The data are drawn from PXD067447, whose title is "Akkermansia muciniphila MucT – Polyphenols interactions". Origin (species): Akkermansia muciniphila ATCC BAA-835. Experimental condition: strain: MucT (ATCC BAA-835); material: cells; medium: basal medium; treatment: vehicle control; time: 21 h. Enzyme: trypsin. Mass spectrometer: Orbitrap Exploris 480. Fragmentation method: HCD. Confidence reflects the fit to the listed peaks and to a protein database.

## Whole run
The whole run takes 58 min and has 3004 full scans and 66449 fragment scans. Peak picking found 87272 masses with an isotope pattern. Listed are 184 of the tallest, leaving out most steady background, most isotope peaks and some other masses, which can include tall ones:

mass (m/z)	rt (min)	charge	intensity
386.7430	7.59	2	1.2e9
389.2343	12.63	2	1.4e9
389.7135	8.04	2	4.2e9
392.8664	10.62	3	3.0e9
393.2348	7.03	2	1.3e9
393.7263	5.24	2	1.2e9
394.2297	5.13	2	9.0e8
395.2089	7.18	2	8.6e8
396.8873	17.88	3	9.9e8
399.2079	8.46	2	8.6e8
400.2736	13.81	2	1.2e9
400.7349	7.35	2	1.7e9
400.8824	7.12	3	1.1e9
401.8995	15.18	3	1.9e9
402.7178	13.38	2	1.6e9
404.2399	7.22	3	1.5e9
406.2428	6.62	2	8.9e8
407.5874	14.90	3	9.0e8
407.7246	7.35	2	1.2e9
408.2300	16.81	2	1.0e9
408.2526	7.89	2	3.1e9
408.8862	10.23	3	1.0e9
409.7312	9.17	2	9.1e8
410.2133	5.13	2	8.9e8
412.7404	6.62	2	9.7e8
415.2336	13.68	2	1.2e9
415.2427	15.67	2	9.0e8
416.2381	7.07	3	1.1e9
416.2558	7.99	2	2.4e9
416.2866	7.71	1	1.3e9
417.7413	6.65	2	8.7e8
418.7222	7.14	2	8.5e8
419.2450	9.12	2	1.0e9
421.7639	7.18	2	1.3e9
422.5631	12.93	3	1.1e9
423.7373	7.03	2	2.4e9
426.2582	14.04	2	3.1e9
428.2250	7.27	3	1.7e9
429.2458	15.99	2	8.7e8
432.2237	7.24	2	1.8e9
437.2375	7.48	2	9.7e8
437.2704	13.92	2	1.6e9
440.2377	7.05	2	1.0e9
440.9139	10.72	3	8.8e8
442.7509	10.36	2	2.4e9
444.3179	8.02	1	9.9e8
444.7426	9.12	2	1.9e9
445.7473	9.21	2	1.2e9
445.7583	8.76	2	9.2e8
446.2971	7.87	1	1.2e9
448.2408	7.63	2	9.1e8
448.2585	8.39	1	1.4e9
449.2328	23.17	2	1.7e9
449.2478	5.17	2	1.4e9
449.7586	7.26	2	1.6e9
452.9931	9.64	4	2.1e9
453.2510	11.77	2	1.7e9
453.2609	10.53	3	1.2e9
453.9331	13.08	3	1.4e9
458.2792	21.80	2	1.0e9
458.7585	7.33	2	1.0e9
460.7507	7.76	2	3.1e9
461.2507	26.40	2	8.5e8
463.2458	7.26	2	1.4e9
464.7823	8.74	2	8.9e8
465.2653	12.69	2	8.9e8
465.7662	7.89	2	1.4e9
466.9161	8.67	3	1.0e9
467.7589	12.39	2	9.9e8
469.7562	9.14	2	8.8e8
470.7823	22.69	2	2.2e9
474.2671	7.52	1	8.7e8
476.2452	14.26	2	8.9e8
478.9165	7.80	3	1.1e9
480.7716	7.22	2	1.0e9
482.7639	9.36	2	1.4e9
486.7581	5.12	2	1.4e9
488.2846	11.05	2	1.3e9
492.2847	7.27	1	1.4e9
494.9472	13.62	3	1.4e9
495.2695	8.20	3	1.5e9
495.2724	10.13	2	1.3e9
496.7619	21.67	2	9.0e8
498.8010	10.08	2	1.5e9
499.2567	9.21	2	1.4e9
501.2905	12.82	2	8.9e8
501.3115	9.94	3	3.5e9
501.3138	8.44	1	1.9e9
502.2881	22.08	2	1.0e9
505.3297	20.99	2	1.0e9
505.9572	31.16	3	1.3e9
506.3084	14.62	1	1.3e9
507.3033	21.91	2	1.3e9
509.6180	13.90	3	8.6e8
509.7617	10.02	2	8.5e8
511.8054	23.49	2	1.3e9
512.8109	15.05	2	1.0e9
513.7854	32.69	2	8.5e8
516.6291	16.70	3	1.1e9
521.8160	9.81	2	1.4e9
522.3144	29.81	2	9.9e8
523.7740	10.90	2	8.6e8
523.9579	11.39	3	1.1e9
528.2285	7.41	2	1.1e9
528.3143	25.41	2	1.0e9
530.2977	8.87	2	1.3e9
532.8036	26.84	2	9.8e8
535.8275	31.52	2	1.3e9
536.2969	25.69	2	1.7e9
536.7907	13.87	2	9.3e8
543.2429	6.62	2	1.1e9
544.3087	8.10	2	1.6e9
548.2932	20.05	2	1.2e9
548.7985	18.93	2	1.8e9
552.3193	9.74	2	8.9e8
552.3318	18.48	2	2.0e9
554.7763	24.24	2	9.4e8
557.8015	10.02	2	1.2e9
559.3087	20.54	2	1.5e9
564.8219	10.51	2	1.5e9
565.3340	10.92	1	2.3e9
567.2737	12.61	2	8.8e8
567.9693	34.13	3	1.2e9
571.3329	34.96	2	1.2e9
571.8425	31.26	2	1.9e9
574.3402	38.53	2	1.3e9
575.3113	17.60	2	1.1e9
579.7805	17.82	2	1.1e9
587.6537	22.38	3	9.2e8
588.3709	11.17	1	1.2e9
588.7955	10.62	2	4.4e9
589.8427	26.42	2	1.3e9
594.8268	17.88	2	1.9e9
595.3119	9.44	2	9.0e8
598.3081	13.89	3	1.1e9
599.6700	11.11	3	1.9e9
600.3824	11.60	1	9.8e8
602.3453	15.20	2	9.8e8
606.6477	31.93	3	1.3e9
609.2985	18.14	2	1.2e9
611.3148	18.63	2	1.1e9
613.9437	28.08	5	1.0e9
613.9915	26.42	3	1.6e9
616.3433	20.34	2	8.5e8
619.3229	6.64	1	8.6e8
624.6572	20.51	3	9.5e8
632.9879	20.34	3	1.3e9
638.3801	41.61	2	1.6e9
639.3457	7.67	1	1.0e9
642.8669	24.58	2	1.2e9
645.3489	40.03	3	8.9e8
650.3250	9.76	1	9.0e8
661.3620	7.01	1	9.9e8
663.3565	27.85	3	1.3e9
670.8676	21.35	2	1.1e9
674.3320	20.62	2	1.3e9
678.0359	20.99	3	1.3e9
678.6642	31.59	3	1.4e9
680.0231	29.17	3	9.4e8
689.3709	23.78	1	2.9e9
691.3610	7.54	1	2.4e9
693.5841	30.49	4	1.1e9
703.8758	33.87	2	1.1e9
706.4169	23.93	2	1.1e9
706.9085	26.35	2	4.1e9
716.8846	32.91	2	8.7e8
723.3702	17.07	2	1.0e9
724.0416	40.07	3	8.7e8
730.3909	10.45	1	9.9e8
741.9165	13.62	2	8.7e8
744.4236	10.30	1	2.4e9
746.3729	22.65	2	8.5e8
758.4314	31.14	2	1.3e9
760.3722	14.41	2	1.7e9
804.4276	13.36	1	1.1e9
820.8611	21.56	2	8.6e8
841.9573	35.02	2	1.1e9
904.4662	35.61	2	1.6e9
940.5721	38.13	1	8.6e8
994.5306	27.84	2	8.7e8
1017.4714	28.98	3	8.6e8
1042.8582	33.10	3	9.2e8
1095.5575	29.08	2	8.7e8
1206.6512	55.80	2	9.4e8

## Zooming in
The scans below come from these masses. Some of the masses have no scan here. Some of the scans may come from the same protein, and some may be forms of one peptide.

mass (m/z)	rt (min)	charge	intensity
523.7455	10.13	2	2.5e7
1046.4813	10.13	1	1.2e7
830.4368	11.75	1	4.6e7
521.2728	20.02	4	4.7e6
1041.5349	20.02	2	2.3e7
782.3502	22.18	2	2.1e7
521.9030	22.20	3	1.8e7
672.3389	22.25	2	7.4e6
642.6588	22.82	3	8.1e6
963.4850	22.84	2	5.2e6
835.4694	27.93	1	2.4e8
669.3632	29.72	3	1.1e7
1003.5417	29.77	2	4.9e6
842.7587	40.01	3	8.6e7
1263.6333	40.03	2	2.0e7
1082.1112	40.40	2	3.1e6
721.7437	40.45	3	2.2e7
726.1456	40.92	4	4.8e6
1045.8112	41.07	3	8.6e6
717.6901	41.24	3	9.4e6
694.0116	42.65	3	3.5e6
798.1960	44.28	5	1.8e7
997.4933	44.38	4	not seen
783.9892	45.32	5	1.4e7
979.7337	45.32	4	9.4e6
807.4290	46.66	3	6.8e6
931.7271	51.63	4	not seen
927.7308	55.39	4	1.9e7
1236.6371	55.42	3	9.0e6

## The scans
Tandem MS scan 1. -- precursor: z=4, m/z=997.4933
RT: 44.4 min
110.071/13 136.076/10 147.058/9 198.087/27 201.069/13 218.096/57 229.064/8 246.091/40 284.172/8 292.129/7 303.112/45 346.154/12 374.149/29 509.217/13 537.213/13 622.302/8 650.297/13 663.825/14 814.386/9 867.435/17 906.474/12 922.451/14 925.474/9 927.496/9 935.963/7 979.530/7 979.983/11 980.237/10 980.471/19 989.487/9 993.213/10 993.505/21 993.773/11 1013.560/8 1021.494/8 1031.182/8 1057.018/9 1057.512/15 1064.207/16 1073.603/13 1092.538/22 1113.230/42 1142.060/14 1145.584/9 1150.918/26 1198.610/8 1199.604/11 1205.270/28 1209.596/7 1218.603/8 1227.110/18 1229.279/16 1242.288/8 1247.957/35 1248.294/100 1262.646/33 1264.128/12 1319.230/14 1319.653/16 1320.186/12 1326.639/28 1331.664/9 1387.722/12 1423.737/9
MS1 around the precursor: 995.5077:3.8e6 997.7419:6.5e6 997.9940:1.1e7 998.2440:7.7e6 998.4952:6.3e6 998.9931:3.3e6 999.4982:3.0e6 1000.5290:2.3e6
Likeliest peptide: AC[+71.0371]GAYLFVDMAHIAGLVAGGQHPNPVPHADFVSSTTHK, moderate
From: Serine hydroxymethyltransferase (glyA, B2UM06), if the peptide is right
Fragment ions: 110.071 -> imm H, 136.076 -> imm Y, 218.096 -> a2, 246.091 -> b2, 284.172 -> y2, 292.129 -> internal-GAY, 303.112 -> b3, 346.154 -> a4, 374.149 -> b4, 509.217 -> a5, 537.213 -> b5, 622.302 -> a6, 650.297 -> b6, 663.825 -> y12^2+, 867.435 -> y16^2+, 906.474 -> y8, 925.474 -> y27^3+, 935.963 -> y17^2+, 989.487 -> b29^3+, 1021.494 -> y9, 1031.182 -> y30^3+, 1057.018 -> y20^2+, 1057.512 -> y20^2+ isotope, 1064.207 -> y31^3+, 1092.538 -> y10, 1113.230 -> y32^3+, 1142.060 -> y22^2+, 1150.918 -> y33^3+, 1198.610 -> y23^2+, 1205.270 -> y34^3+, 1218.603 -> y24-NH3^2+, 1227.110 -> y24^2+, 1247.957 -> y36^3+, 1248.294 -> y36^3+ isotope, 1262.646 -> y25^2+, 1326.639 -> y12, 1387.722 -> y27^2+

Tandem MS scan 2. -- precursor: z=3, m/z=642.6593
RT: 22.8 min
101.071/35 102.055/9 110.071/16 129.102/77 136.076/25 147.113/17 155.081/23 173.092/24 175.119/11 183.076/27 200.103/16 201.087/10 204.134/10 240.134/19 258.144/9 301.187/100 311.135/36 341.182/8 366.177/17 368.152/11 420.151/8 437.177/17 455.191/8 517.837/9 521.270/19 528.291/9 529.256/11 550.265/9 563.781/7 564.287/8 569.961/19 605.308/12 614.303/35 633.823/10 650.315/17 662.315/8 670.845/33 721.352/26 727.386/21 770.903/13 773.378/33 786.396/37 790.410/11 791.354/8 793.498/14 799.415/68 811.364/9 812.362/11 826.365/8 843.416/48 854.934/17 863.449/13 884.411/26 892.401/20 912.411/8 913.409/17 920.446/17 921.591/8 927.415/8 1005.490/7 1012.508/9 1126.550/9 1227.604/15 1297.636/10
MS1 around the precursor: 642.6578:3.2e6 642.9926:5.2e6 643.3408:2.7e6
Likeliest peptide: EAQGSLLTNKYAEGYPGK, very strong
From: Serine hydroxymethyltransferase (glyA, B2UM06)
Fragment ions: 101.071 -> imm Q, 102.055 -> a1, 129.102 -> y1-H2O, 136.076 -> imm Y, 147.113 -> y1, 155.081 -> internal-PG, 173.092 -> a2, 183.076 -> b2-H2O, 200.103 -> internal-AQ, 201.087 -> b2, 204.134 -> y2, 240.134 -> internal-GSL-H2O, 258.144 -> internal-GSL, 301.187 -> y3, 311.135 -> b3-H2O, 368.152 -> b4-H2O, 455.191 -> b5-H2O, 521.270 -> y5, 563.781 -> y10^2+, 564.287 -> y10^2+ isotope, 614.303 -> y11^2+, 650.315 -> y6, 670.845 -> y12^2+, 721.352 -> y7, 727.386 -> y13^2+, 770.903 -> y14^2+, 790.410 -> y15-H2O^2+, 799.415 -> y15^2+, 854.934 -> y16-NH3^2+, 863.449 -> y16^2+, 884.411 -> y8, 1012.508 -> y9, 1126.550 -> y10, 1227.604 -> y11

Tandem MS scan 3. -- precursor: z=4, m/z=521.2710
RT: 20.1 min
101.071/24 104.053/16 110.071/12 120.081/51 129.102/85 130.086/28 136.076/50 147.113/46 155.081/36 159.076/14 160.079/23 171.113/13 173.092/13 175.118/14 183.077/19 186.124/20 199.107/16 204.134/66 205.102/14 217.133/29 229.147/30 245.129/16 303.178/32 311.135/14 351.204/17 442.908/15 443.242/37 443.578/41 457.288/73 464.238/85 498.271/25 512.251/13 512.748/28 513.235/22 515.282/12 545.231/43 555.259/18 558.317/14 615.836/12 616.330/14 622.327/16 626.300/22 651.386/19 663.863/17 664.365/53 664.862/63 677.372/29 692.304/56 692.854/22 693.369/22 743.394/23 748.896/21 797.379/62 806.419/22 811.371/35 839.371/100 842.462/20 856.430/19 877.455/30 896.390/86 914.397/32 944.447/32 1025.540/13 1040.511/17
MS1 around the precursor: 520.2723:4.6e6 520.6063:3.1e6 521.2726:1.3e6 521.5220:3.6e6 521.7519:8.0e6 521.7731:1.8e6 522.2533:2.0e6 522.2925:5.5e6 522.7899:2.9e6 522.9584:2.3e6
Relative to scan 2, this peptide measures about 156.10 Da heavier. Shifted by that mass: scan 2's y3 to 457.288 (y4 here), y5 to 677.372 (y6 here), y6 to 806.419 (y7 here), y7 to 877.455 (y8 here), y8 to 1040.511 (y9 here).
Likeliest peptide: EAQGSLLTNKYAEGYPGKR, strong
From: Serine hydroxymethyltransferase (glyA, B2UM06)
Fragment ions: 101.071 -> imm Q, 136.076 -> imm Y, 173.092 -> a2, 175.118 -> y1, 183.077 -> b2-H2O, 229.147 -> y4^2+, 311.135 -> b3-H2O, 457.288 -> y4, 512.251 -> y9-NH3^2+, 677.372 -> y6, 748.896 -> y13^2+, 806.419 -> y7, 877.455 -> y8, 1040.511 -> y9
Looks chimeric with: DASRDFFGK (2+), giving 147.113 -> y1, 204.134 -> y2, 351.204 -> y3, 498.271 -> y4, 545.231 -> b5, 839.371 -> b7, 856.430 -> y7, 896.390 -> b8

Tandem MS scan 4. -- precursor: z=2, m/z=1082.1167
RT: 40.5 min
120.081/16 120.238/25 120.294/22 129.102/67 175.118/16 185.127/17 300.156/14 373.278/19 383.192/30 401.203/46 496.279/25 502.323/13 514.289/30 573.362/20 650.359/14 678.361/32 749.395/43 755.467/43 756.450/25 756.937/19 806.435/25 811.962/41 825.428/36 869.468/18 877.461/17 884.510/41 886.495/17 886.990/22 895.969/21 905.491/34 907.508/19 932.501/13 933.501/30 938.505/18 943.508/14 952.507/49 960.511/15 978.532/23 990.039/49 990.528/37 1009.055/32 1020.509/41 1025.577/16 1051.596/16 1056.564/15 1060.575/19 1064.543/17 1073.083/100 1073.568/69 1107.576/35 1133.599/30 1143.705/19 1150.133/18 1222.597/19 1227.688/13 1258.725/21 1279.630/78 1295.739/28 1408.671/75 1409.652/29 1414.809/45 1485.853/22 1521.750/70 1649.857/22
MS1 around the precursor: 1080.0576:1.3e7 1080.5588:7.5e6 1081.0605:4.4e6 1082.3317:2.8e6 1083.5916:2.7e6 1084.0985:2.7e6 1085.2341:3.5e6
Likeliest peptide: IAIGADHAGVDLKETVAELLK, strong
From: Serine hydroxymethyltransferase (glyA, B2UM06)
Fragment ions: 129.102 -> y1-H2O, 185.127 -> b2, 373.278 -> y3, 502.323 -> y4, 573.362 -> y5, 650.359 -> a7, 678.361 -> b7, 749.395 -> b8, 755.467 -> y7-H2O, 756.450 -> y7-NH3, 811.962 -> y15^2+, 869.468 -> y16^2+, 884.510 -> y8-H2O, 895.969 -> b18^2+, 905.491 -> b10, 933.501 -> y18^2+, 943.508 -> b19-H2O^2+, 952.507 -> b19^2+, 990.039 -> y19^2+, 1009.055 -> b20^2+, 1020.509 -> b11, 1025.577 -> y20^2+, 1073.083 -> parent-H2O^2+, 1133.599 -> b12, 1143.705 -> y10, 1258.725 -> y11, 1414.809 -> y13, 1485.853 -> y14
Looks chimeric with: AIDTLKLEGDEATGAQIVYR (2+), giving 175.118 -> y1, 300.156 -> b3, 401.203 -> b4, 514.289 -> b5, 978.532 -> y9, 1056.564 -> b10, 1107.576 -> y10, 1279.630 -> y12, 1408.671 -> y13, 1521.750 -> y14, 1649.857 -> y15

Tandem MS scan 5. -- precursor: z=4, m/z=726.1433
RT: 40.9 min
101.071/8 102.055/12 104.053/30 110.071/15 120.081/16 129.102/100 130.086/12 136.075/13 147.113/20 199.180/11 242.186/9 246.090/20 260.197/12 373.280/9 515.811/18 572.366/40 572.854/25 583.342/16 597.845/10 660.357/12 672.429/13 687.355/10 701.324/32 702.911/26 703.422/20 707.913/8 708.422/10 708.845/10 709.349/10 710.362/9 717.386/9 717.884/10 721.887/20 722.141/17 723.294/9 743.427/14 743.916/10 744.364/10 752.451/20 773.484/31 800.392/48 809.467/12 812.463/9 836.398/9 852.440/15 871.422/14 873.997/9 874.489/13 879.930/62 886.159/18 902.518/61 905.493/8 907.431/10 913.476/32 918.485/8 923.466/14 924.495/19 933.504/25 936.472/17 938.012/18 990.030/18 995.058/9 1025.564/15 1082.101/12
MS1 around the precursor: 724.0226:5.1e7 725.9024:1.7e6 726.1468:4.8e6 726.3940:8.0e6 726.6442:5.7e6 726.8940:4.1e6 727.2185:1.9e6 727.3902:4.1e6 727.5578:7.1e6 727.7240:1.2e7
Relative to scan 4, this peptide measures about 738.33 Da heavier. The peaks in common include that scan's y3, y18^2+, y19^2+ and y20^2+. Shifted by that mass: scan 4's b2 to 923.466 (b8 here).
Likeliest peptide: MNTTYKIAIGADHAGVDLKETVAELLK, very strong
From: Serine hydroxymethyltransferase (glyA, B2UM06)
Fragment ions: 102.055 -> imm E, 104.053 -> imm M, 110.071 -> imm H, 129.102 -> y1-H2O, 130.086 -> y1-NH3, 136.075 -> imm Y, 147.113 -> y1, 242.186 -> y2-H2O, 246.090 -> b2, 260.197 -> y2, 373.280 -> y3, 515.811 -> y9^2+, 660.357 -> y19^3+, 672.429 -> y6, 707.913 -> y13^2+, 708.845 -> b13^2+, 709.349 -> b13^2+ isotope, 710.362 -> b20^3+, 721.887 -> parent-NH3^4+, 722.141 -> parent-NH3^4+ isotope, 743.427 -> y14^2+, 744.364 -> b14^2+, 773.484 -> y7, 852.440 -> b7, 871.422 -> b17-NH3^2+, 879.930 -> b17^2+, 886.159 -> y25^3+, 902.518 -> y8, 923.466 -> b8, 924.495 -> y18-H2O^2+, 933.504 -> y18^2+, 936.472 -> b18^2+, 990.030 -> y19^2+, 1025.564 -> y20^2+, 1082.101 -> y21^2+

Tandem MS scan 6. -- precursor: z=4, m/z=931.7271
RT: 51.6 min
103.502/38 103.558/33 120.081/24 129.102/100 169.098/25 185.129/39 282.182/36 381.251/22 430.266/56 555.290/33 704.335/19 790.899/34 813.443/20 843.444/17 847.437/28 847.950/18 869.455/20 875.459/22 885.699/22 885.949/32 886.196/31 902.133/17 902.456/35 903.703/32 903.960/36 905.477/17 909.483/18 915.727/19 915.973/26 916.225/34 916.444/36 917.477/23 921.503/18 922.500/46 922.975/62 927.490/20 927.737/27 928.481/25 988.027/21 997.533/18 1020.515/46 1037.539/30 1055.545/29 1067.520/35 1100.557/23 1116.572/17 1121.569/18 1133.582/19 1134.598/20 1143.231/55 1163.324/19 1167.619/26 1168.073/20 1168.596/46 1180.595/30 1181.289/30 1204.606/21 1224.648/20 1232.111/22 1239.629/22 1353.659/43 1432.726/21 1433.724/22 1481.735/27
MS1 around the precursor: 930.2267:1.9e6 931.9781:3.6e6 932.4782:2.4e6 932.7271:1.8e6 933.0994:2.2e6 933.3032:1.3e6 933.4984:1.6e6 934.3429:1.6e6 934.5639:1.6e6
Likeliest peptide: IAIGADHAGVDLKETVAELLKAWGHEVTDM[+15.9949]GTMTK, very weak; else IAIGADHAGVDLKETVAELLKAWGHEVTDMGTM[+15.9949]TK, very weak
From: Serine hydroxymethyltransferase (glyA, B2UM06), if the peptide is right
Fragment ions for the first candidate: 129.102 -> y1-H2O, 185.129 -> b2, 885.699 -> y33^4+, 885.949 -> y33^4+ isotope, 886.196 -> y33^4+ 2nd isotope, 902.133 -> y24^3+, 905.477 -> b10, 915.727 -> parent-CH4SO^4+, 915.973 -> parent-CH4SO^4+ isotope, 916.225 -> parent-CH4SO^4+ 2nd isotope, 1020.515 -> b11, 1067.520 -> y19^2+, 1133.582 -> b12, 1180.595 -> y33^3+, 1232.111 -> y22^2+

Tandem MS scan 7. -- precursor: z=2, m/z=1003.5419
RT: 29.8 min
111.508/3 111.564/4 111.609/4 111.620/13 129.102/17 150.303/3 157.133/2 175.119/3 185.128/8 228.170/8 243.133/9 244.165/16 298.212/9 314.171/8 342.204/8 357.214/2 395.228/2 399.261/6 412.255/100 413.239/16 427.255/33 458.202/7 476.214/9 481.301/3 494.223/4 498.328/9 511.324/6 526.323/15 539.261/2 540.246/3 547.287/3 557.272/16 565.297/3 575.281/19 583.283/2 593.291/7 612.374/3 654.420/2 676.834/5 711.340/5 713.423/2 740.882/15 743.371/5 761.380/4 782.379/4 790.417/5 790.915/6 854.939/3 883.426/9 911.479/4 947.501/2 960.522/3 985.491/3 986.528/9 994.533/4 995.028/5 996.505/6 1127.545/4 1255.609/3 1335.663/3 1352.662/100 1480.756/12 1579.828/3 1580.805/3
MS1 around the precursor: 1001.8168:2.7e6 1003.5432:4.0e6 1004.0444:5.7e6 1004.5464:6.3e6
Likeliest peptide: LALEVKPQMITAGASAYSR, very strong
From: Serine hydroxymethyltransferase (glyA, B2UM06)
Fragment ions: 157.133 -> a2, 175.119 -> y1, 185.128 -> b2, 228.170 -> internal-VK, 243.133 -> internal-LE, 298.212 -> b3, 314.171 -> internal-ALE, 342.204 -> internal-LEV, 357.214 -> internal-EVK, 399.261 -> a4, 413.239 -> internal-ALEV, 427.255 -> b4, 498.328 -> a5, 526.323 -> b5, 583.283 -> y5, 654.420 -> b6, 676.834 -> y13^2+, 711.340 -> y7, 740.882 -> y14^2+, 782.379 -> y8, 790.417 -> y15^2+, 790.915 -> y15^2+ isotope, 854.939 -> y16^2+, 883.426 -> y9, 911.479 -> y17^2+, 994.533 -> parent-H2O^2+, 995.028 -> parent-NH3^2+, 996.505 -> y10, 1127.545 -> y11, 1255.609 -> y12, 1352.662 -> y13, 1480.756 -> y14, 1579.828 -> y15

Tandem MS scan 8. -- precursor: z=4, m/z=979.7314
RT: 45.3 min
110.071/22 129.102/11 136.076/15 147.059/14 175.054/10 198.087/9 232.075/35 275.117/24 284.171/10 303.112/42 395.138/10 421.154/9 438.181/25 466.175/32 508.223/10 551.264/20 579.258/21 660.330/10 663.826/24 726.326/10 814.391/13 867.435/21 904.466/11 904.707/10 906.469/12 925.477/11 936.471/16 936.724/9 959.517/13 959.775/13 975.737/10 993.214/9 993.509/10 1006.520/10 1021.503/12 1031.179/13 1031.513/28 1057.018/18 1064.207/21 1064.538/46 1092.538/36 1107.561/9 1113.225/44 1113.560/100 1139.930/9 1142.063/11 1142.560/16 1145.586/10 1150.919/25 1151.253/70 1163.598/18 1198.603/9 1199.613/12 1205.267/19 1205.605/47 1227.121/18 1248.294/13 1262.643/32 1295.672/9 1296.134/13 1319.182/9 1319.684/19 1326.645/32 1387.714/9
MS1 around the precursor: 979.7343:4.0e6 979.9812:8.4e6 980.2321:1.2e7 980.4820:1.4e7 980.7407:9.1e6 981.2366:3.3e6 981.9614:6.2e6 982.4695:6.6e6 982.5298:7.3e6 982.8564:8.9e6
Likeliest peptide: ACGAYLFVDMAHIAGLVAGGQHPNPVPHADFVSSTTHK, very strong
From: Serine hydroxymethyltransferase (glyA, B2UM06)
Fragment ions: 110.071 -> imm H, 129.102 -> y1-H2O, 136.076 -> imm Y, 147.059 -> a2, 175.054 -> b2, 232.075 -> b3, 275.117 -> a4, 284.171 -> y2, 303.112 -> b4, 395.138 -> internal-CGAY, 438.181 -> a5, 466.175 -> b5, 551.264 -> a6, 579.258 -> b6, 660.330 -> y6, 663.826 -> y12^2+, 726.326 -> b7, 867.435 -> y16^2+, 906.469 -> y8, 925.477 -> y27^3+, 1021.503 -> y9, 1031.179 -> y30^3+, 1031.513 -> y30^3+ isotope, 1057.018 -> y20^2+, 1064.207 -> y31^3+, 1064.538 -> y31^3+ isotope, 1092.538 -> y10, 1113.225 -> y32^3+, 1113.560 -> y32^3+ isotope, 1142.063 -> y22^2+, 1142.560 -> y22^2+ isotope, 1150.919 -> y33^3+, 1151.253 -> y33^3+ isotope, 1198.603 -> y23^2+, 1205.267 -> y34^3+, 1205.605 -> y34^3+ isotope, 1227.121 -> y24^2+, 1262.643 -> y25^2+, 1319.182 -> y26^2+, 1319.684 -> y26^2+ isotope, 1326.645 -> y12, 1387.714 -> y27^2+

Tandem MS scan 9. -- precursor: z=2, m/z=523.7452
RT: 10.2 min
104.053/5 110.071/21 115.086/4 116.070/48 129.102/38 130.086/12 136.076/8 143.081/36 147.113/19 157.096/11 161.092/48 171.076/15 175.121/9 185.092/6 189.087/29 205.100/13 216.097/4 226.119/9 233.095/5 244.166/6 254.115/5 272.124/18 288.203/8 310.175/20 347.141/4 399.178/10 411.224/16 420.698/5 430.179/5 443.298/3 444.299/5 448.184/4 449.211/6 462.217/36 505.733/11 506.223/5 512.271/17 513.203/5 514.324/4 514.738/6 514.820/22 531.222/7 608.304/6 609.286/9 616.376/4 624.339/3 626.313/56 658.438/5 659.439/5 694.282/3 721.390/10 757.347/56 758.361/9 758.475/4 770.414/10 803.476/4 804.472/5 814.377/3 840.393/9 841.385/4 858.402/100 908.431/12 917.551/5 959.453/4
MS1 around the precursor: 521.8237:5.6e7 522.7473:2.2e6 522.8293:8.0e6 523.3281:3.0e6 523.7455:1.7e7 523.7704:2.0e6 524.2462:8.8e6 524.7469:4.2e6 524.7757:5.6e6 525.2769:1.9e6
Likeliest peptide: STTMNTTYK, very strong
From: Serine hydroxymethyltransferase (glyA, B2UM06)
Fragment ions: 104.053 -> imm M, 129.102 -> y1-H2O, 130.086 -> y1-NH3, 136.076 -> imm Y, 147.113 -> y1, 161.092 -> a2, 171.076 -> b2-H2O, 189.087 -> b2, 205.100 -> internal-TM-CO, 216.097 -> internal-NT, 233.095 -> internal-TM, 272.124 -> b3-H2O, 310.175 -> y2, 347.141 -> internal-TMN, 411.224 -> y3, 420.698 -> y7-H2O^2+, 448.184 -> internal-TTMN, 512.271 -> y4, 514.738 -> parent-H2O^2+, 608.304 -> y5-H2O, 609.286 -> y5-NH3, 626.313 -> y5, 757.347 -> y6, 840.393 -> y7-H2O, 858.402 -> y7, 959.453 -> y8

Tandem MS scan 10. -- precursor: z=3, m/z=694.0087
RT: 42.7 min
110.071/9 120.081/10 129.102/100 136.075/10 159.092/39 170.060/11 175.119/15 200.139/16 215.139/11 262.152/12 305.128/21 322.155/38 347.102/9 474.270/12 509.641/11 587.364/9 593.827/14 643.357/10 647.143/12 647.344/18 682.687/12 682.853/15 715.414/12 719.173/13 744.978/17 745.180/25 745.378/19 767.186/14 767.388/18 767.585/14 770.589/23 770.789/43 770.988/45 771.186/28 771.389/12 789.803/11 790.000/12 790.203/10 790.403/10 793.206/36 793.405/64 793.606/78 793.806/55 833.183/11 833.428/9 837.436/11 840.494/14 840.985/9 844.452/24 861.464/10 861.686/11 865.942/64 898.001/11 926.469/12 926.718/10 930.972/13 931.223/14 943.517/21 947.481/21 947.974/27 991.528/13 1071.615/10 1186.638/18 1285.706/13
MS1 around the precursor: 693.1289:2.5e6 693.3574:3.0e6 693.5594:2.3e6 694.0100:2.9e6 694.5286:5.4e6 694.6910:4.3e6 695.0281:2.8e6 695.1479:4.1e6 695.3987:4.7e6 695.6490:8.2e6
Likeliest peptide: WYGGCEVVDKVEQLAIDR, very strong
From: Serine hydroxymethyltransferase (glyA, B2UM06)
Fragment ions: 136.075 -> imm Y, 159.092 -> imm W, 175.119 -> y1, 322.155 -> a2, 347.102 -> internal-GGCE, 474.270 -> y4, 593.827 -> y10^2+, 643.357 -> y11^2+, 715.414 -> y6, 837.436 -> y15^2+, 844.452 -> y7, 865.942 -> y16^2+, 943.517 -> y8, 947.481 -> y17^2+, 947.974 -> y17^2+ isotope, 1071.615 -> y9, 1186.638 -> y10, 1285.706 -> y11

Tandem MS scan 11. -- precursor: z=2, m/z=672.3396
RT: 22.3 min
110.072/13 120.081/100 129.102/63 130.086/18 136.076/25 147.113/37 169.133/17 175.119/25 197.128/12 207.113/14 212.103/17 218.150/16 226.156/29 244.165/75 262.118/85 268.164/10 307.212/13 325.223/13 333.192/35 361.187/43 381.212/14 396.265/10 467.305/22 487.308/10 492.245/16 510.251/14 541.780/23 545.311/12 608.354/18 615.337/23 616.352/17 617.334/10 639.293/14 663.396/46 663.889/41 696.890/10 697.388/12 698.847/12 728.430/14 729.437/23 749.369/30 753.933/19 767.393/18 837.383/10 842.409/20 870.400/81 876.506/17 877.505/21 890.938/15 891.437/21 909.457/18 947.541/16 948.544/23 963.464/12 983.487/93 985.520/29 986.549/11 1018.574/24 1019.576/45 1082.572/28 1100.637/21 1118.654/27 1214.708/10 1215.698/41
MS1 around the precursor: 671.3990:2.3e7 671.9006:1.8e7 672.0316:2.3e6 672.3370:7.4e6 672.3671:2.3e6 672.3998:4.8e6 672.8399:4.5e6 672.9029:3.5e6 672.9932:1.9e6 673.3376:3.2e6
Likeliest peptide: GGFVICKEEYAK, very strong
From: Serine hydroxymethyltransferase (glyA, B2UM06)
Fragment ions: 120.081 -> imm F, 129.102 -> y1-H2O, 130.086 -> y1-NH3, 136.076 -> imm Y, 147.113 -> y1, 218.150 -> y2, 262.118 -> b3, 333.192 -> a4, 361.187 -> b4, 381.212 -> y3, 492.245 -> y8^2+, 510.251 -> y4, 541.780 -> y9^2+, 639.293 -> y5, 767.393 -> y6, 870.400 -> y7, 963.464 -> b9, 983.487 -> y8

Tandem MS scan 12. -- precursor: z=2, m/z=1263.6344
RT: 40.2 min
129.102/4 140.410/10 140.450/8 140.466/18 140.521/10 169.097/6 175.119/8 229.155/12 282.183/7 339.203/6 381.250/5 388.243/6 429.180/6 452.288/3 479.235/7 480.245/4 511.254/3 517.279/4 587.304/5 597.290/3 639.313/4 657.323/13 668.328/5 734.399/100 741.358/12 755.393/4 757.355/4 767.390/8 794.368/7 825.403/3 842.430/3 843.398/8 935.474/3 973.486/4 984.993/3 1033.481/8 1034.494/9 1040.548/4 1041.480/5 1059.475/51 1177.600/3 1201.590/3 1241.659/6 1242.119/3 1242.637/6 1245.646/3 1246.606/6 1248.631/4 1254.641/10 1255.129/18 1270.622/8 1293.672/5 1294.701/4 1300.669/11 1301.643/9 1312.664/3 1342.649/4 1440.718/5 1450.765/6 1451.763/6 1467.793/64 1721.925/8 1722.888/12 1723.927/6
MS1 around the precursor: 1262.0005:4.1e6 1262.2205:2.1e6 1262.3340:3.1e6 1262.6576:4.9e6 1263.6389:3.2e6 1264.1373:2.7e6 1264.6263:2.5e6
Likeliest peptide: SSGSPLQWTDPELAGLIQEEGRR, strong
From: Serine hydroxymethyltransferase (glyA, B2UM06)
Fragment ions: 175.119 -> y1, 339.203 -> internal-PLQ, 388.243 -> y3, 511.254 -> b6-H2O, 517.279 -> y4, 639.313 -> b7-H2O, 657.323 -> b7, 734.399 -> y13^2+, 741.358 -> internal-PLQWTD, 757.355 -> y6-NH3, 842.430 -> y15^2+, 843.398 -> b8, 935.474 -> y16^2+, 1040.548 -> y9-NH3, 1059.475 -> b10, 1255.129 -> parent-NH3^2+, 1450.765 -> y13-NH3, 1451.763 -> y13-NH3 isotope, 1467.793 -> y13

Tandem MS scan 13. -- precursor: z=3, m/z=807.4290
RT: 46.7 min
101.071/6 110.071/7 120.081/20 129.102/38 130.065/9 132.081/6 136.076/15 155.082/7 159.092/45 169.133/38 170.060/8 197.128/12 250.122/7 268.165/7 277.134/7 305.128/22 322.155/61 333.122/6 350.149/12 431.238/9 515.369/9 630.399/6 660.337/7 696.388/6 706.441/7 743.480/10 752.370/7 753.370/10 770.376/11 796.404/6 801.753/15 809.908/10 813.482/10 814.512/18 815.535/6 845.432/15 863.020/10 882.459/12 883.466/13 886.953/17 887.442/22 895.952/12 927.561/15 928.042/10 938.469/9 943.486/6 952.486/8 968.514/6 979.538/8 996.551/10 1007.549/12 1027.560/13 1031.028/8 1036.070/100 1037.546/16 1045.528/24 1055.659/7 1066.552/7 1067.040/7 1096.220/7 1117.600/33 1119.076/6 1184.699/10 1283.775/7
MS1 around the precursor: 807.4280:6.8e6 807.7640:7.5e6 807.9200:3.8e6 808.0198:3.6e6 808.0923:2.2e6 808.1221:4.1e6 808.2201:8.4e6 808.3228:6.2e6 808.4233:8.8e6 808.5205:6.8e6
Against scan 10, the neutral mass is about 340.26 Da heavier. Moved by the same mass: that scan's y1 to 515.369 (y4 here), y4 to 814.512 (y7 here), y6 to 1055.659 (y9 here), y7 to 1184.699 (y10 here), y8 to 1283.775 (y11 here).
Likeliest peptide: WYGGCEVVDKVEQLAIDRVLK, very strong
From: Serine hydroxymethyltransferase (glyA, B2UM06)
Fragment ions: 101.071 -> imm Q, 129.102 -> y1-H2O, 136.076 -> imm Y, 159.092 -> imm W, 322.155 -> a2, 350.149 -> b2, 515.369 -> y4, 630.399 -> y5, 706.441 -> y12^2+, 743.480 -> y6, 801.753 -> parent-NH3^3+, 813.482 -> y14^2+, 814.512 -> y7, 863.020 -> y15^2+, 886.953 -> b16-H2O^2+, 887.442 -> b16-NH3^2+, 895.952 -> b16^2+, 1007.549 -> y18^2+, 1027.560 -> y19-NH3^2+, 1036.070 -> y19^2+, 1055.659 -> y9, 1117.600 -> y20^2+, 1184.699 -> y10, 1283.775 -> y11

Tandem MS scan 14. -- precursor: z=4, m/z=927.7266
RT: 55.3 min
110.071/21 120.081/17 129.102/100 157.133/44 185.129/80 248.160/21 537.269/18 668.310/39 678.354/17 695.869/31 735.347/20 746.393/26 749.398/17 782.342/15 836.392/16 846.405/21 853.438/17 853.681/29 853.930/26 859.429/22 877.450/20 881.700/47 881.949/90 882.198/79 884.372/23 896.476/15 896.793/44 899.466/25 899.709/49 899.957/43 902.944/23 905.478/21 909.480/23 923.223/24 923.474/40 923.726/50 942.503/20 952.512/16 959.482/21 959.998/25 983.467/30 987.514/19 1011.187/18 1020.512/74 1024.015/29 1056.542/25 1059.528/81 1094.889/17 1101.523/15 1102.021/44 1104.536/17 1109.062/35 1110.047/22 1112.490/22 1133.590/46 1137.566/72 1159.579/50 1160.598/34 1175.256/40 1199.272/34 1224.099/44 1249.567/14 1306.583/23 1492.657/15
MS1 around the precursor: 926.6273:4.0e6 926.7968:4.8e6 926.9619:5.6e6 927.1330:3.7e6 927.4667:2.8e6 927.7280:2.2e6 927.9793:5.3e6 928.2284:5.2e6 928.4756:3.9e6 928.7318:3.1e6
Against scan 4, the neutral mass is about 1544.66 Da heavier. Shared peaks include scan 4's b2, b7, b8, b10, b11, b12 and b19^2+.
Likeliest peptide: IAIGADHAGVDLKETVAELLKAWGHEVTDMGTMTK, very strong
From: Serine hydroxymethyltransferase (glyA, B2UM06)
Fragment ions: 110.071 -> imm H, 129.102 -> y1-H2O, 157.133 -> a2, 185.129 -> b2, 248.160 -> y2, 537.269 -> y5, 668.310 -> y6, 678.354 -> b7, 695.869 -> b14^2+, 746.393 -> b15^2+, 749.398 -> b8, 782.342 -> y14^2+, 846.405 -> y15^2+, 881.700 -> y33^4+, 881.949 -> y33^4+ isotope, 882.198 -> y33^4+ 2nd isotope, 884.372 -> y8, 896.793 -> y24^3+, 902.944 -> y16^2+, 905.478 -> b10, 923.223 -> parent-H2O^4+, 923.474 -> parent-NH3^4+, 923.726 -> parent-NH3^4+ isotope, 952.512 -> b19^2+, 959.482 -> y17^2+, 983.467 -> y9, 1020.512 -> b11, 1024.015 -> y18^2+, 1056.542 -> y29^3+, 1059.528 -> y19^2+, 1094.889 -> y30^3+, 1109.062 -> y20^2+, 1112.490 -> y10, 1133.590 -> b12, 1137.566 -> y32^3+, 1159.579 -> y21^2+, 1175.256 -> y33^3+, 1224.099 -> y22^2+, 1249.567 -> y11, 1306.583 -> y12, 1492.657 -> y13

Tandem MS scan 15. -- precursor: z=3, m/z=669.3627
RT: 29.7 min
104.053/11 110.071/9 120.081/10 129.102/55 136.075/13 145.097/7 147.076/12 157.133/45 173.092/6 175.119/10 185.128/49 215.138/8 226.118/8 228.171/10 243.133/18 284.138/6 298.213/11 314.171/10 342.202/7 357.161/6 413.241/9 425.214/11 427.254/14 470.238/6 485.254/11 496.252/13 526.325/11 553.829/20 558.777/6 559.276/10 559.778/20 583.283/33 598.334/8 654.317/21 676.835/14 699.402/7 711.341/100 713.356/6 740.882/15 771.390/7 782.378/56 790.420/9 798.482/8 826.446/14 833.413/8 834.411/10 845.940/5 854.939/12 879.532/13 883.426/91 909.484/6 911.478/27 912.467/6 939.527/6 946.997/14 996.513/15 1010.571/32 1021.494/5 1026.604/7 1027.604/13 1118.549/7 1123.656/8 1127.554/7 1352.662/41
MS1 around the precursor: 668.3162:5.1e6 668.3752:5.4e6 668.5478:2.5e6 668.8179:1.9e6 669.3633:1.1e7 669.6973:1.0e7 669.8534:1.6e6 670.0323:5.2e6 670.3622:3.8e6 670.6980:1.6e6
The same neutral mass as scan 7, at another charge and at about the same time. Shared peaks include that scan's y10, y11, y13, y13^2+, y14^2+, y15^2+, y16^2+ and y17^2+.
Likeliest peptide: LALEVKPQMITAGASAYSR, very strong
From: Serine hydroxymethyltransferase (glyA, B2UM06)
Fragment ions: 104.053 -> imm M, 136.075 -> imm Y, 145.097 -> internal-TA-CO, 157.133 -> a2, 173.092 -> internal-TA, 175.119 -> y1, 185.128 -> b2, 215.138 -> internal-IT, 226.118 -> internal-PQ, 228.171 -> internal-VK, 243.133 -> internal-LE, 298.213 -> b3, 314.171 -> internal-ALE, 342.202 -> internal-LEV, 357.161 -> internal-PQM, 413.241 -> internal-ALEV, 425.214 -> y3, 427.254 -> b4, 485.254 -> internal-KPQM, 496.252 -> y4, 526.325 -> b5, 583.283 -> y5, 654.317 -> y6, 676.835 -> y13^2+, 711.341 -> y7, 740.882 -> y14^2+, 782.378 -> y8, 790.420 -> y15^2+, 845.940 -> y16-H2O^2+, 854.939 -> y16^2+, 879.532 -> b8, 883.426 -> y9, 911.478 -> y17^2+, 946.997 -> y18^2+, 996.513 -> y10, 1010.571 -> b9, 1123.656 -> b10, 1127.554 -> y11, 1352.662 -> y13

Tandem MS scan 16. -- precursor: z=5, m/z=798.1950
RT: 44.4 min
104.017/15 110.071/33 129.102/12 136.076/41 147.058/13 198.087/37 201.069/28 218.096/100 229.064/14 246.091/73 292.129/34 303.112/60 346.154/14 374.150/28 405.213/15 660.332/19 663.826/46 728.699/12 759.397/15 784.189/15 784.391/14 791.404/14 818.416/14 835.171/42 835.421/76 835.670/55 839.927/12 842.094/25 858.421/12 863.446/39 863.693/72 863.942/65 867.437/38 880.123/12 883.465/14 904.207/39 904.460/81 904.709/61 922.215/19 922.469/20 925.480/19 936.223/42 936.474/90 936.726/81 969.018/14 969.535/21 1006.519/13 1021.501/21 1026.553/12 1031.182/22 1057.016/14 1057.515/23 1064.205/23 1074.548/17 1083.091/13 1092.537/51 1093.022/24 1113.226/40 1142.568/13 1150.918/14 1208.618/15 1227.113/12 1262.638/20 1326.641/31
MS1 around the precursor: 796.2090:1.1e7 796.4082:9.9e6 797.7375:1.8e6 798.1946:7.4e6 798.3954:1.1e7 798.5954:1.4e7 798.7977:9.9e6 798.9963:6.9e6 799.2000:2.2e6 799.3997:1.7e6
Against scan 8, the neutral mass is about 71.04 Da heavier. The peaks in common include scan 8's y20^2+, y24^2+, y25^2+, y27^3+, y30^3+, y31^3+, y32^3+ and y33^3+. Moved by the same mass: scan 8's b2 to 246.091, b3 to 303.112, b4 to 374.150.
Likeliest peptide: AC[+71.0371]GAYLFVDMAHIAGLVAGGQHPNPVPHADFVSSTTHK, moderate
From: Serine hydroxymethyltransferase (glyA, B2UM06), if the peptide is right
Fragment ions: 110.071 -> imm H, 129.102 -> y1-H2O, 136.076 -> imm Y, 218.096 -> a2, 246.091 -> b2, 292.129 -> internal-GAY, 303.112 -> b3, 346.154 -> a4, 374.150 -> b4, 405.213 -> internal-GAYL, 660.332 -> y6, 663.826 -> y12^2+, 728.699 -> y21^3+, 759.397 -> y7, 784.391 -> b23^3+, 818.416 -> y24^3+, 842.094 -> y25^3+, 858.421 -> y16-H2O^2+, 867.437 -> y16^2+, 925.480 -> y27^3+, 1021.501 -> y9, 1031.182 -> y30^3+, 1057.016 -> y20^2+, 1057.515 -> y20^2+ isotope, 1064.205 -> y31^3+, 1092.537 -> y10, 1113.226 -> y32^3+, 1150.918 -> y33^3+, 1227.113 -> y24^2+, 1262.638 -> y25^2+, 1326.641 -> y12

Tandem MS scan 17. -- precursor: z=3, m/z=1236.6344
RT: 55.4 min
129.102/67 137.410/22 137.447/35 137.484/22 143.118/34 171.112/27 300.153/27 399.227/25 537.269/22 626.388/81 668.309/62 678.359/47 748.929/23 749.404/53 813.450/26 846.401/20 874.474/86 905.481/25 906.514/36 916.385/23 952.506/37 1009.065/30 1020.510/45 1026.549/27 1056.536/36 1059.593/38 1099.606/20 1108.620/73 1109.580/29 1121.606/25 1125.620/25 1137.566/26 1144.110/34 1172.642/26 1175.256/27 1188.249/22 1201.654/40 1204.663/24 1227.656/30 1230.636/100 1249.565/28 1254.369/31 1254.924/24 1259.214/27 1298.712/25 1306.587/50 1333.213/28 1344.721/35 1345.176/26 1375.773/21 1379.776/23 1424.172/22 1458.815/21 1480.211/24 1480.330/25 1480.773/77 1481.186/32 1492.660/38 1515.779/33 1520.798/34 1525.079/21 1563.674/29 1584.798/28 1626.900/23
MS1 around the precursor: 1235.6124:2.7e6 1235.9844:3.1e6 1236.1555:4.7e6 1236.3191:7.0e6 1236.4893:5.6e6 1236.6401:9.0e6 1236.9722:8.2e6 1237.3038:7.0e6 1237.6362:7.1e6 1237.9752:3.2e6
The same neutral mass as scan 14, at another charge and at about the same time. Shared peaks include that scan's y5, y6, y11, y12, y13, y15^2+, y32^3+ and y33^3+.
Likeliest peptide: IAIGADHAGVDLKETVAELLKAWGHEVTDMGTMTK, strong
From: Serine hydroxymethyltransferase (glyA, B2UM06)
Fragment ions: 129.102 -> y1-H2O, 537.269 -> y5, 668.309 -> y6, 678.359 -> b7, 749.404 -> b8, 846.401 -> y15^2+, 905.481 -> b10, 952.506 -> b19^2+, 1009.065 -> b20^2+, 1020.510 -> b11, 1099.606 -> b22-H2O^2+, 1108.620 -> b22^2+, 1137.566 -> y32^3+, 1175.256 -> y33^3+, 1201.654 -> b23^2+, 1230.636 -> parent-H2O^3+, 1249.565 -> y11, 1298.712 -> b25^2+, 1306.587 -> y12, 1492.660 -> y13, 1515.779 -> y28^2+, 1520.798 -> b29^2+, 1563.674 -> y14

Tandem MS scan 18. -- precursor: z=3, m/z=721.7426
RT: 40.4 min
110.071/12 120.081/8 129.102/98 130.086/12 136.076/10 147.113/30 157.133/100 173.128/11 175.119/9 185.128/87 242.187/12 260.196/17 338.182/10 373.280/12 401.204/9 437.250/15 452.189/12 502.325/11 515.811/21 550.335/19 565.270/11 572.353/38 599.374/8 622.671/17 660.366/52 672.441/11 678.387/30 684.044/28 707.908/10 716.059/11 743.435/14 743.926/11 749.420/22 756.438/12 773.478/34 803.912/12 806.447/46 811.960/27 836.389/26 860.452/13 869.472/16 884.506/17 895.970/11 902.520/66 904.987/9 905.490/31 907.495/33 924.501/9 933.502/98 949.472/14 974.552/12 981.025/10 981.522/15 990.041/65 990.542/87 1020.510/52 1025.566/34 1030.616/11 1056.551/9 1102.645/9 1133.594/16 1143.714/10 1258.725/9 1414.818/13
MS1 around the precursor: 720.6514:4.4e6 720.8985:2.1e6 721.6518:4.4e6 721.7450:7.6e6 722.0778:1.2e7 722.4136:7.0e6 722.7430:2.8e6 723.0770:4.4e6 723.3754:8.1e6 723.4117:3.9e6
The same neutral mass as scan 4, at another charge and at about the same time. The peaks in common include scan 4's y4, y11, y13, y15^2+, y16^2+, y18^2+, y19^2+ and y20^2+.
Likeliest peptide: IAIGADHAGVDLKETVAELLK, very strong
From: Serine hydroxymethyltransferase (glyA, B2UM06)
Fragment ions: 110.071 -> imm H, 129.102 -> y1-H2O, 130.086 -> y1-NH3, 147.113 -> y1, 157.133 -> a2, 185.128 -> b2, 242.187 -> y2-H2O, 260.196 -> y2, 373.280 -> y3, 502.325 -> y4, 515.811 -> y9^2+, 572.353 -> y10^2+, 622.671 -> y18^3+, 660.366 -> y19^3+, 684.044 -> y20^3+, 707.908 -> y13^2+, 716.059 -> parent-NH3^3+, 743.435 -> y14^2+, 773.478 -> y7, 811.960 -> y15^2+, 869.472 -> y16^2+, 884.506 -> y8-H2O, 895.970 -> b18^2+, 902.520 -> y8, 904.987 -> y17^2+, 905.490 -> b10, 924.501 -> y18-H2O^2+, 933.502 -> y18^2+, 981.522 -> y19-NH3^2+, 990.041 -> y19^2+, 990.542 -> y19^2+ isotope, 1020.510 -> b11, 1025.566 -> y20^2+, 1030.616 -> y9, 1133.594 -> b12, 1258.725 -> y11, 1414.818 -> y13
Looks chimeric with: AIDTLKLEGDEATGAQIVYR (3+), giving 175.119 -> y1, 338.182 -> y2, 401.204 -> b4, 437.250 -> y3, 550.335 -> y4, 806.447 -> y7, 907.495 -> y8, 1056.551 -> b10

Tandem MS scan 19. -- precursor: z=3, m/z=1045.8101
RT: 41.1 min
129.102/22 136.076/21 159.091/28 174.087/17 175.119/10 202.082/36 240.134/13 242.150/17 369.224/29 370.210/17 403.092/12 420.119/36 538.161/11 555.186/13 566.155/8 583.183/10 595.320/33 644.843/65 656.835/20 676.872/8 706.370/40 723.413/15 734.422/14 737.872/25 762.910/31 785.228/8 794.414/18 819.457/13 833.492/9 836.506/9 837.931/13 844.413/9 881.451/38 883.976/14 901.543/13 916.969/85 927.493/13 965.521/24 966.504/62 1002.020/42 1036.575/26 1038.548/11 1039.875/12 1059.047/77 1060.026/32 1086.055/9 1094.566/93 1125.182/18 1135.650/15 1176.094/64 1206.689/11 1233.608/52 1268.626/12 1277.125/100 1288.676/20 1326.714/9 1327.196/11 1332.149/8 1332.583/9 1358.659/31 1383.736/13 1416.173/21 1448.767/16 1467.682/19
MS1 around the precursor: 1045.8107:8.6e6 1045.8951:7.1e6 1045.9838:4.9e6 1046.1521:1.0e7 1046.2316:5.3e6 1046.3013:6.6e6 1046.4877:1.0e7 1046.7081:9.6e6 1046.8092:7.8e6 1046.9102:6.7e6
Likeliest peptide: NSCDYSDYANAVASSIADGTNDRGILIC[+71.0371]R, moderate
From: Serine hydroxymethyltransferase (glyA, B2UM06), if the peptide is right
Fragment ions: 136.076 -> imm Y, 174.087 -> a2, 175.119 -> y1, 202.082 -> b2, 242.150 -> internal-AVA, 403.092 -> b4-NH3, 420.119 -> b4, 555.186 -> a5, 566.155 -> b5-NH3, 583.183 -> b5, 644.843 -> y11^2+, 737.872 -> y13^2+, 794.414 -> y14^2+, 837.931 -> y15^2+, 881.451 -> y16^2+, 901.543 -> y7, 916.969 -> y17^2+, 966.504 -> y18^2+, 1002.020 -> y19^2+, 1059.047 -> y20^2+, 1086.055 -> y21-NH3^2+, 1094.566 -> y21^2+, 1176.094 -> y22^2+, 1233.608 -> y23^2+, 1268.626 -> y24-NH3^2+, 1277.125 -> y24^2+, 1288.676 -> y11, 1358.659 -> y25^2+, 1416.173 -> y26^2+, 1467.682 -> y27^2+

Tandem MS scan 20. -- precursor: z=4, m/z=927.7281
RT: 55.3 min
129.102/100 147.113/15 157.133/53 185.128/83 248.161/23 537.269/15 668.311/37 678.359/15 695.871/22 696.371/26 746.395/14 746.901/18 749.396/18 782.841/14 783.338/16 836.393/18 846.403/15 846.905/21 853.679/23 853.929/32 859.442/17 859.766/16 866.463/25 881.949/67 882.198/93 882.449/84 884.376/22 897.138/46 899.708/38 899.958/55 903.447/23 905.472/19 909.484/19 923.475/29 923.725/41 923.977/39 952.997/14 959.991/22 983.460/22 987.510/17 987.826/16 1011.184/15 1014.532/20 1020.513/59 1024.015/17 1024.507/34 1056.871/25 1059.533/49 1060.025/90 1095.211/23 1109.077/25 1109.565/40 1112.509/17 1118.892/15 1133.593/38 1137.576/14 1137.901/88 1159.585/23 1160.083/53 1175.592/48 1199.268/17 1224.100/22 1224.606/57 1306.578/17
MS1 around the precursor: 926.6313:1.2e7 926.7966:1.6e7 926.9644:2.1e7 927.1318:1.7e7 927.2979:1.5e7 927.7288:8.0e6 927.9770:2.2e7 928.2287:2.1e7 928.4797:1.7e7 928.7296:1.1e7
Same neutral mass as scan 17, at another charge and at about the same time. Recurring here: scan 17's b8, b10, b11, y5, y6, y12, y15^2+ and y32^3+.
Likeliest peptide: IAIGADHAGVDLKETVAELLKAWGHEVTDMGTMTK, very strong
From: Serine hydroxymethyltransferase (glyA, B2UM06)
Fragment ions: 129.102 -> y1-H2O, 147.113 -> y1, 157.133 -> a2, 185.128 -> b2, 248.161 -> y2, 537.269 -> y5, 668.311 -> y6, 678.359 -> b7, 695.871 -> b14^2+, 696.371 -> b14^2+ isotope, 746.395 -> b15^2+, 746.901 -> b15^2+ isotope, 749.396 -> b8, 783.338 -> y7, 846.403 -> y15^2+, 846.905 -> y15^2+ isotope, 884.376 -> y8, 905.472 -> b10, 923.475 -> parent-NH3^4+, 923.725 -> parent-NH3^4+ isotope, 923.977 -> parent-NH3^4+ 2nd isotope, 983.460 -> y9, 1020.513 -> b11, 1024.015 -> y18^2+, 1059.533 -> y19^2+, 1060.025 -> y19^2+ isotope, 1112.509 -> y10, 1133.593 -> b12, 1137.576 -> y32^3+, 1159.585 -> y21^2+, 1160.083 -> y21^2+ isotope, 1224.100 -> y22^2+, 1224.606 -> y22^2+ isotope, 1306.578 -> y12

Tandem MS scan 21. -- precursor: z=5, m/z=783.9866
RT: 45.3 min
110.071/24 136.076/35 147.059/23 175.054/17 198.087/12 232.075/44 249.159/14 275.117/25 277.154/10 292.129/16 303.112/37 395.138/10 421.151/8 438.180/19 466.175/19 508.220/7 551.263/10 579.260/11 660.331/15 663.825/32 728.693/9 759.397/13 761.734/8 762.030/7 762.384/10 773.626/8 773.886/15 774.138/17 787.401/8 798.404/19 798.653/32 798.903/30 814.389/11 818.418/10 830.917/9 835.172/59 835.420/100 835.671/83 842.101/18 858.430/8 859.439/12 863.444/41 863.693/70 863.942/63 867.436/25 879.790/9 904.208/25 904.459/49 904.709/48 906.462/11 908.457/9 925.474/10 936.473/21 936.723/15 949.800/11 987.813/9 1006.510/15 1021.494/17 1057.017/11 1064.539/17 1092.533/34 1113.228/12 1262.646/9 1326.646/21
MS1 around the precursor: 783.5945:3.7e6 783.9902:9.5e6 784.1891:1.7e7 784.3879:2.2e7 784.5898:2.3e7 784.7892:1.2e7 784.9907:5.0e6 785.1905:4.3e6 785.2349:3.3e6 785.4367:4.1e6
The same neutral mass as scan 8, in a different charge state and at about the same time. Recurring here: scan 8's y10, y12, y12^2+, y16^2+, y20^2+, y25^2+, y27^3+ and y32^3+.
Likeliest peptide: ACGAYLFVDMAHIAGLVAGGQHPNPVPHADFVSSTTHK, strong
From: Serine hydroxymethyltransferase (glyA, B2UM06)
Fragment ions: 110.071 -> imm H, 136.076 -> imm Y, 147.059 -> a2, 175.054 -> b2, 232.075 -> b3, 275.117 -> a4, 292.129 -> internal-GAY, 303.112 -> b4, 395.138 -> internal-CGAY, 438.180 -> a5, 466.175 -> b5, 551.263 -> a6, 579.260 -> b6, 660.331 -> y6, 663.825 -> y12^2+, 728.693 -> y21^3+, 759.397 -> y7, 818.418 -> y24^3+, 842.101 -> y25^3+, 858.430 -> y16-H2O^2+, 867.436 -> y16^2+, 879.790 -> y26^3+, 906.462 -> y8, 925.474 -> y27^3+, 1021.494 -> y9, 1057.017 -> y20^2+, 1092.533 -> y10, 1113.228 -> y32^3+, 1262.646 -> y25^2+, 1326.646 -> y12

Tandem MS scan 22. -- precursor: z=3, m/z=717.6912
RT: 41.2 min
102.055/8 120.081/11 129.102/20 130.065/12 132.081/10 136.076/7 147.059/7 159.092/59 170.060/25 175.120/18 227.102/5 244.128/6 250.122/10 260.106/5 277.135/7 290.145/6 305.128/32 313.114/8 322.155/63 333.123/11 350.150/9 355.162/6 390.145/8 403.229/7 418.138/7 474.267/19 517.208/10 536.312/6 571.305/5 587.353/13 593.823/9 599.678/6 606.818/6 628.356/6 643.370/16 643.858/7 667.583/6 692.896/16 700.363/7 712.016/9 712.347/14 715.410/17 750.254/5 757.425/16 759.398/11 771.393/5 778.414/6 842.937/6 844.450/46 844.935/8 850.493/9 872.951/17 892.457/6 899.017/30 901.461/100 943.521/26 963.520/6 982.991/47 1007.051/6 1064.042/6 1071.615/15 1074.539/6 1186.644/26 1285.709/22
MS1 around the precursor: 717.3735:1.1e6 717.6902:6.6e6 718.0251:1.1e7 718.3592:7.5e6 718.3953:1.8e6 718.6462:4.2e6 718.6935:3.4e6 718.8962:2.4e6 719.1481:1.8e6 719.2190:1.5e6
Against scan 10, this peptide measures about 71.05 Da heavier. The peaks in common include scan 10's y4, y6, y7, y8, y9, y10, y10^2+ and y11. Moved by the same mass, divided by the ion's charge: scan 10's y15^2+ to 872.951, y16^2+ to 901.461, y17^2+ to 982.991.
Likeliest peptide: WYGGC[+71.0371]EVVDKVEQLAIDR, moderate
From: Serine hydroxymethyltransferase (glyA, B2UM06), if the peptide is right
Fragment ions: 102.055 -> imm E, 136.076 -> imm Y, 159.092 -> imm W, 175.120 -> y1, 244.128 -> internal-DK, 290.145 -> y2, 322.155 -> a2, 350.150 -> b2, 403.229 -> y3, 418.138 -> internal-GGC[+71.0371]E, 474.267 -> y4, 536.312 -> y9^2+, 587.353 -> y5, 593.823 -> y10^2+, 692.896 -> y12^2+, 712.016 -> parent-NH3^3+, 712.347 -> parent-NH3^3+ isotope, 715.410 -> y6, 844.450 -> y7, 872.951 -> y15^2+, 892.457 -> y16-H2O^2+, 901.461 -> y16^2+, 943.521 -> y8, 982.991 -> y17^2+, 1071.615 -> y9, 1186.644 -> y10, 1285.709 -> y11

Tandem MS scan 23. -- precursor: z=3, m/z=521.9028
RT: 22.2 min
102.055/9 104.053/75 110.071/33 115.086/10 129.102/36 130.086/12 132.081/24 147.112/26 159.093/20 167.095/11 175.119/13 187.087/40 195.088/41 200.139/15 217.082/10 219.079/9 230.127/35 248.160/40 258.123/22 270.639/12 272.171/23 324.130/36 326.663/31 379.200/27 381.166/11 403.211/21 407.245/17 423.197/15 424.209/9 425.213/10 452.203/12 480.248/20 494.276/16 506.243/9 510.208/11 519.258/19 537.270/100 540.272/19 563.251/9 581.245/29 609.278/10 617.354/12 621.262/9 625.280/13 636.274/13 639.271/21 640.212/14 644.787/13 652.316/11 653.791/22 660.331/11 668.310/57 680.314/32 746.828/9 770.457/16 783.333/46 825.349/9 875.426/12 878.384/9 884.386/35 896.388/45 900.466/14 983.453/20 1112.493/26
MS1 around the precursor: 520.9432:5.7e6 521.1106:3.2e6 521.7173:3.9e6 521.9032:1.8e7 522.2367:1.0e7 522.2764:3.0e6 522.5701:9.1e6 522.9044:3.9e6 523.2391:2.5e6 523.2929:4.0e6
Compared with scan 14, the neutral mass is about 2144.19 Da lighter. The peaks in common include that scan's y2, y5, y6, y8, y9 and y10.
Likeliest peptide: AWGHEVTDMGTMTK, very strong
From: Serine hydroxymethyltransferase (glyA, B2UM06)
Fragment ions: 102.055 -> imm E, 104.053 -> imm M, 110.071 -> imm H, 129.102 -> y1-H2O, 130.086 -> y1-NH3, 147.112 -> y1, 159.093 -> imm W, 195.088 -> internal-GH, 217.082 -> internal-TD, 230.127 -> a2, 248.160 -> y2, 258.123 -> b2, 324.130 -> internal-GHE, 379.200 -> y3, 381.166 -> internal-WGH, 423.197 -> internal-GHEV, 424.209 -> a4, 452.203 -> b4, 480.248 -> y4, 510.208 -> internal-WGHE, 519.258 -> y5-H2O, 537.270 -> y5, 581.245 -> b5, 625.280 -> y11^2+, 644.787 -> y12-H2O^2+, 652.316 -> a6, 653.791 -> y12^2+, 668.310 -> y6, 680.314 -> b6, 746.828 -> y13^2+, 783.333 -> y7, 878.384 -> b8-H2O, 884.386 -> y8, 896.388 -> b8, 983.453 -> y9, 1112.493 -> y10

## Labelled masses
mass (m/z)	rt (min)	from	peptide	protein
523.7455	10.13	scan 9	STTMNTTYK	glyA
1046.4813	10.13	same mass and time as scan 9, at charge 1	STTMNTTYK	glyA
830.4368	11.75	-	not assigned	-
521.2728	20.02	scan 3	EAQGSLLTNKYAEGYPGKR	glyA
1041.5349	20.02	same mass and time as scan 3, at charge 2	EAQGSLLTNKYAEGYPGKR	glyA
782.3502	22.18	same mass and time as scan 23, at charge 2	AWGHEVTDMGTMTK	glyA
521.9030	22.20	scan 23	AWGHEVTDMGTMTK	glyA
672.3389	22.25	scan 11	GGFVICKEEYAK	glyA
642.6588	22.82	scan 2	EAQGSLLTNKYAEGYPGK	glyA
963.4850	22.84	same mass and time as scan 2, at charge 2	EAQGSLLTNKYAEGYPGK	glyA
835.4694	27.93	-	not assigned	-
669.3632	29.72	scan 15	LALEVKPQMITAGASAYSR	glyA
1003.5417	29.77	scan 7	LALEVKPQMITAGASAYSR	glyA
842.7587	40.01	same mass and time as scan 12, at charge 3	SSGSPLQWTDPELAGLIQEEGRR	glyA
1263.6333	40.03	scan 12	SSGSPLQWTDPELAGLIQEEGRR	glyA
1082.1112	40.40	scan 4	IAIGADHAGVDLKETVAELLK	glyA
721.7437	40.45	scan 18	IAIGADHAGVDLKETVAELLK	glyA
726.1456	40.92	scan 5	MNTTYKIAIGADHAGVDLKETVAELLK	glyA
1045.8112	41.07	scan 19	NSCDYSDYANAVASSIADGTNDRGILIC[+71.0371]R (uncertain)	glyA, if the peptide is right
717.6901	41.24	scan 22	WYGGC[+71.0371]EVVDKVEQLAIDR (uncertain)	glyA, if the peptide is right
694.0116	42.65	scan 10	WYGGCEVVDKVEQLAIDR	glyA
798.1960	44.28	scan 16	AC[+71.0371]GAYLFVDMAHIAGLVAGGQHPNPVPHADFVSSTTHK (uncertain)	glyA, if the peptide is right
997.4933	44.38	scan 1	AC[+71.0371]GAYLFVDMAHIAGLVAGGQHPNPVPHADFVSSTTHK (uncertain)	glyA, if the peptide is right
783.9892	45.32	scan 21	ACGAYLFVDMAHIAGLVAGGQHPNPVPHADFVSSTTHK	glyA
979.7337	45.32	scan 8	ACGAYLFVDMAHIAGLVAGGQHPNPVPHADFVSSTTHK	glyA
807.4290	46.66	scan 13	WYGGCEVVDKVEQLAIDRVLK	glyA
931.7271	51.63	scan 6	IAIGADHAGVDLKETVAELLKAWGHEVTDM[+15.9949]GTMTK (only a guess)	glyA, if the peptide is right
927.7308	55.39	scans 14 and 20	IAIGADHAGVDLKETVAELLKAWGHEVTDMGTMTK	glyA
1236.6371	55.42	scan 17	IAIGADHAGVDLKETVAELLKAWGHEVTDMGTMTK	glyA

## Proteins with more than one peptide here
- Scans 2, 3, 4, 5, 7, 8, 9, 10, 11, 12, 13, 14, 15, 17, 18, 20, 21 and 23: 13 peptides of Serine hydroxymethyltransferase (glyA, B2UM06). These scans cover residues 2-45, 148-170, 190-229, 307-325, 338-375 and 382-393 of its 566 residues. Scans 1, 6, 16, 19 and 22 may belong here too.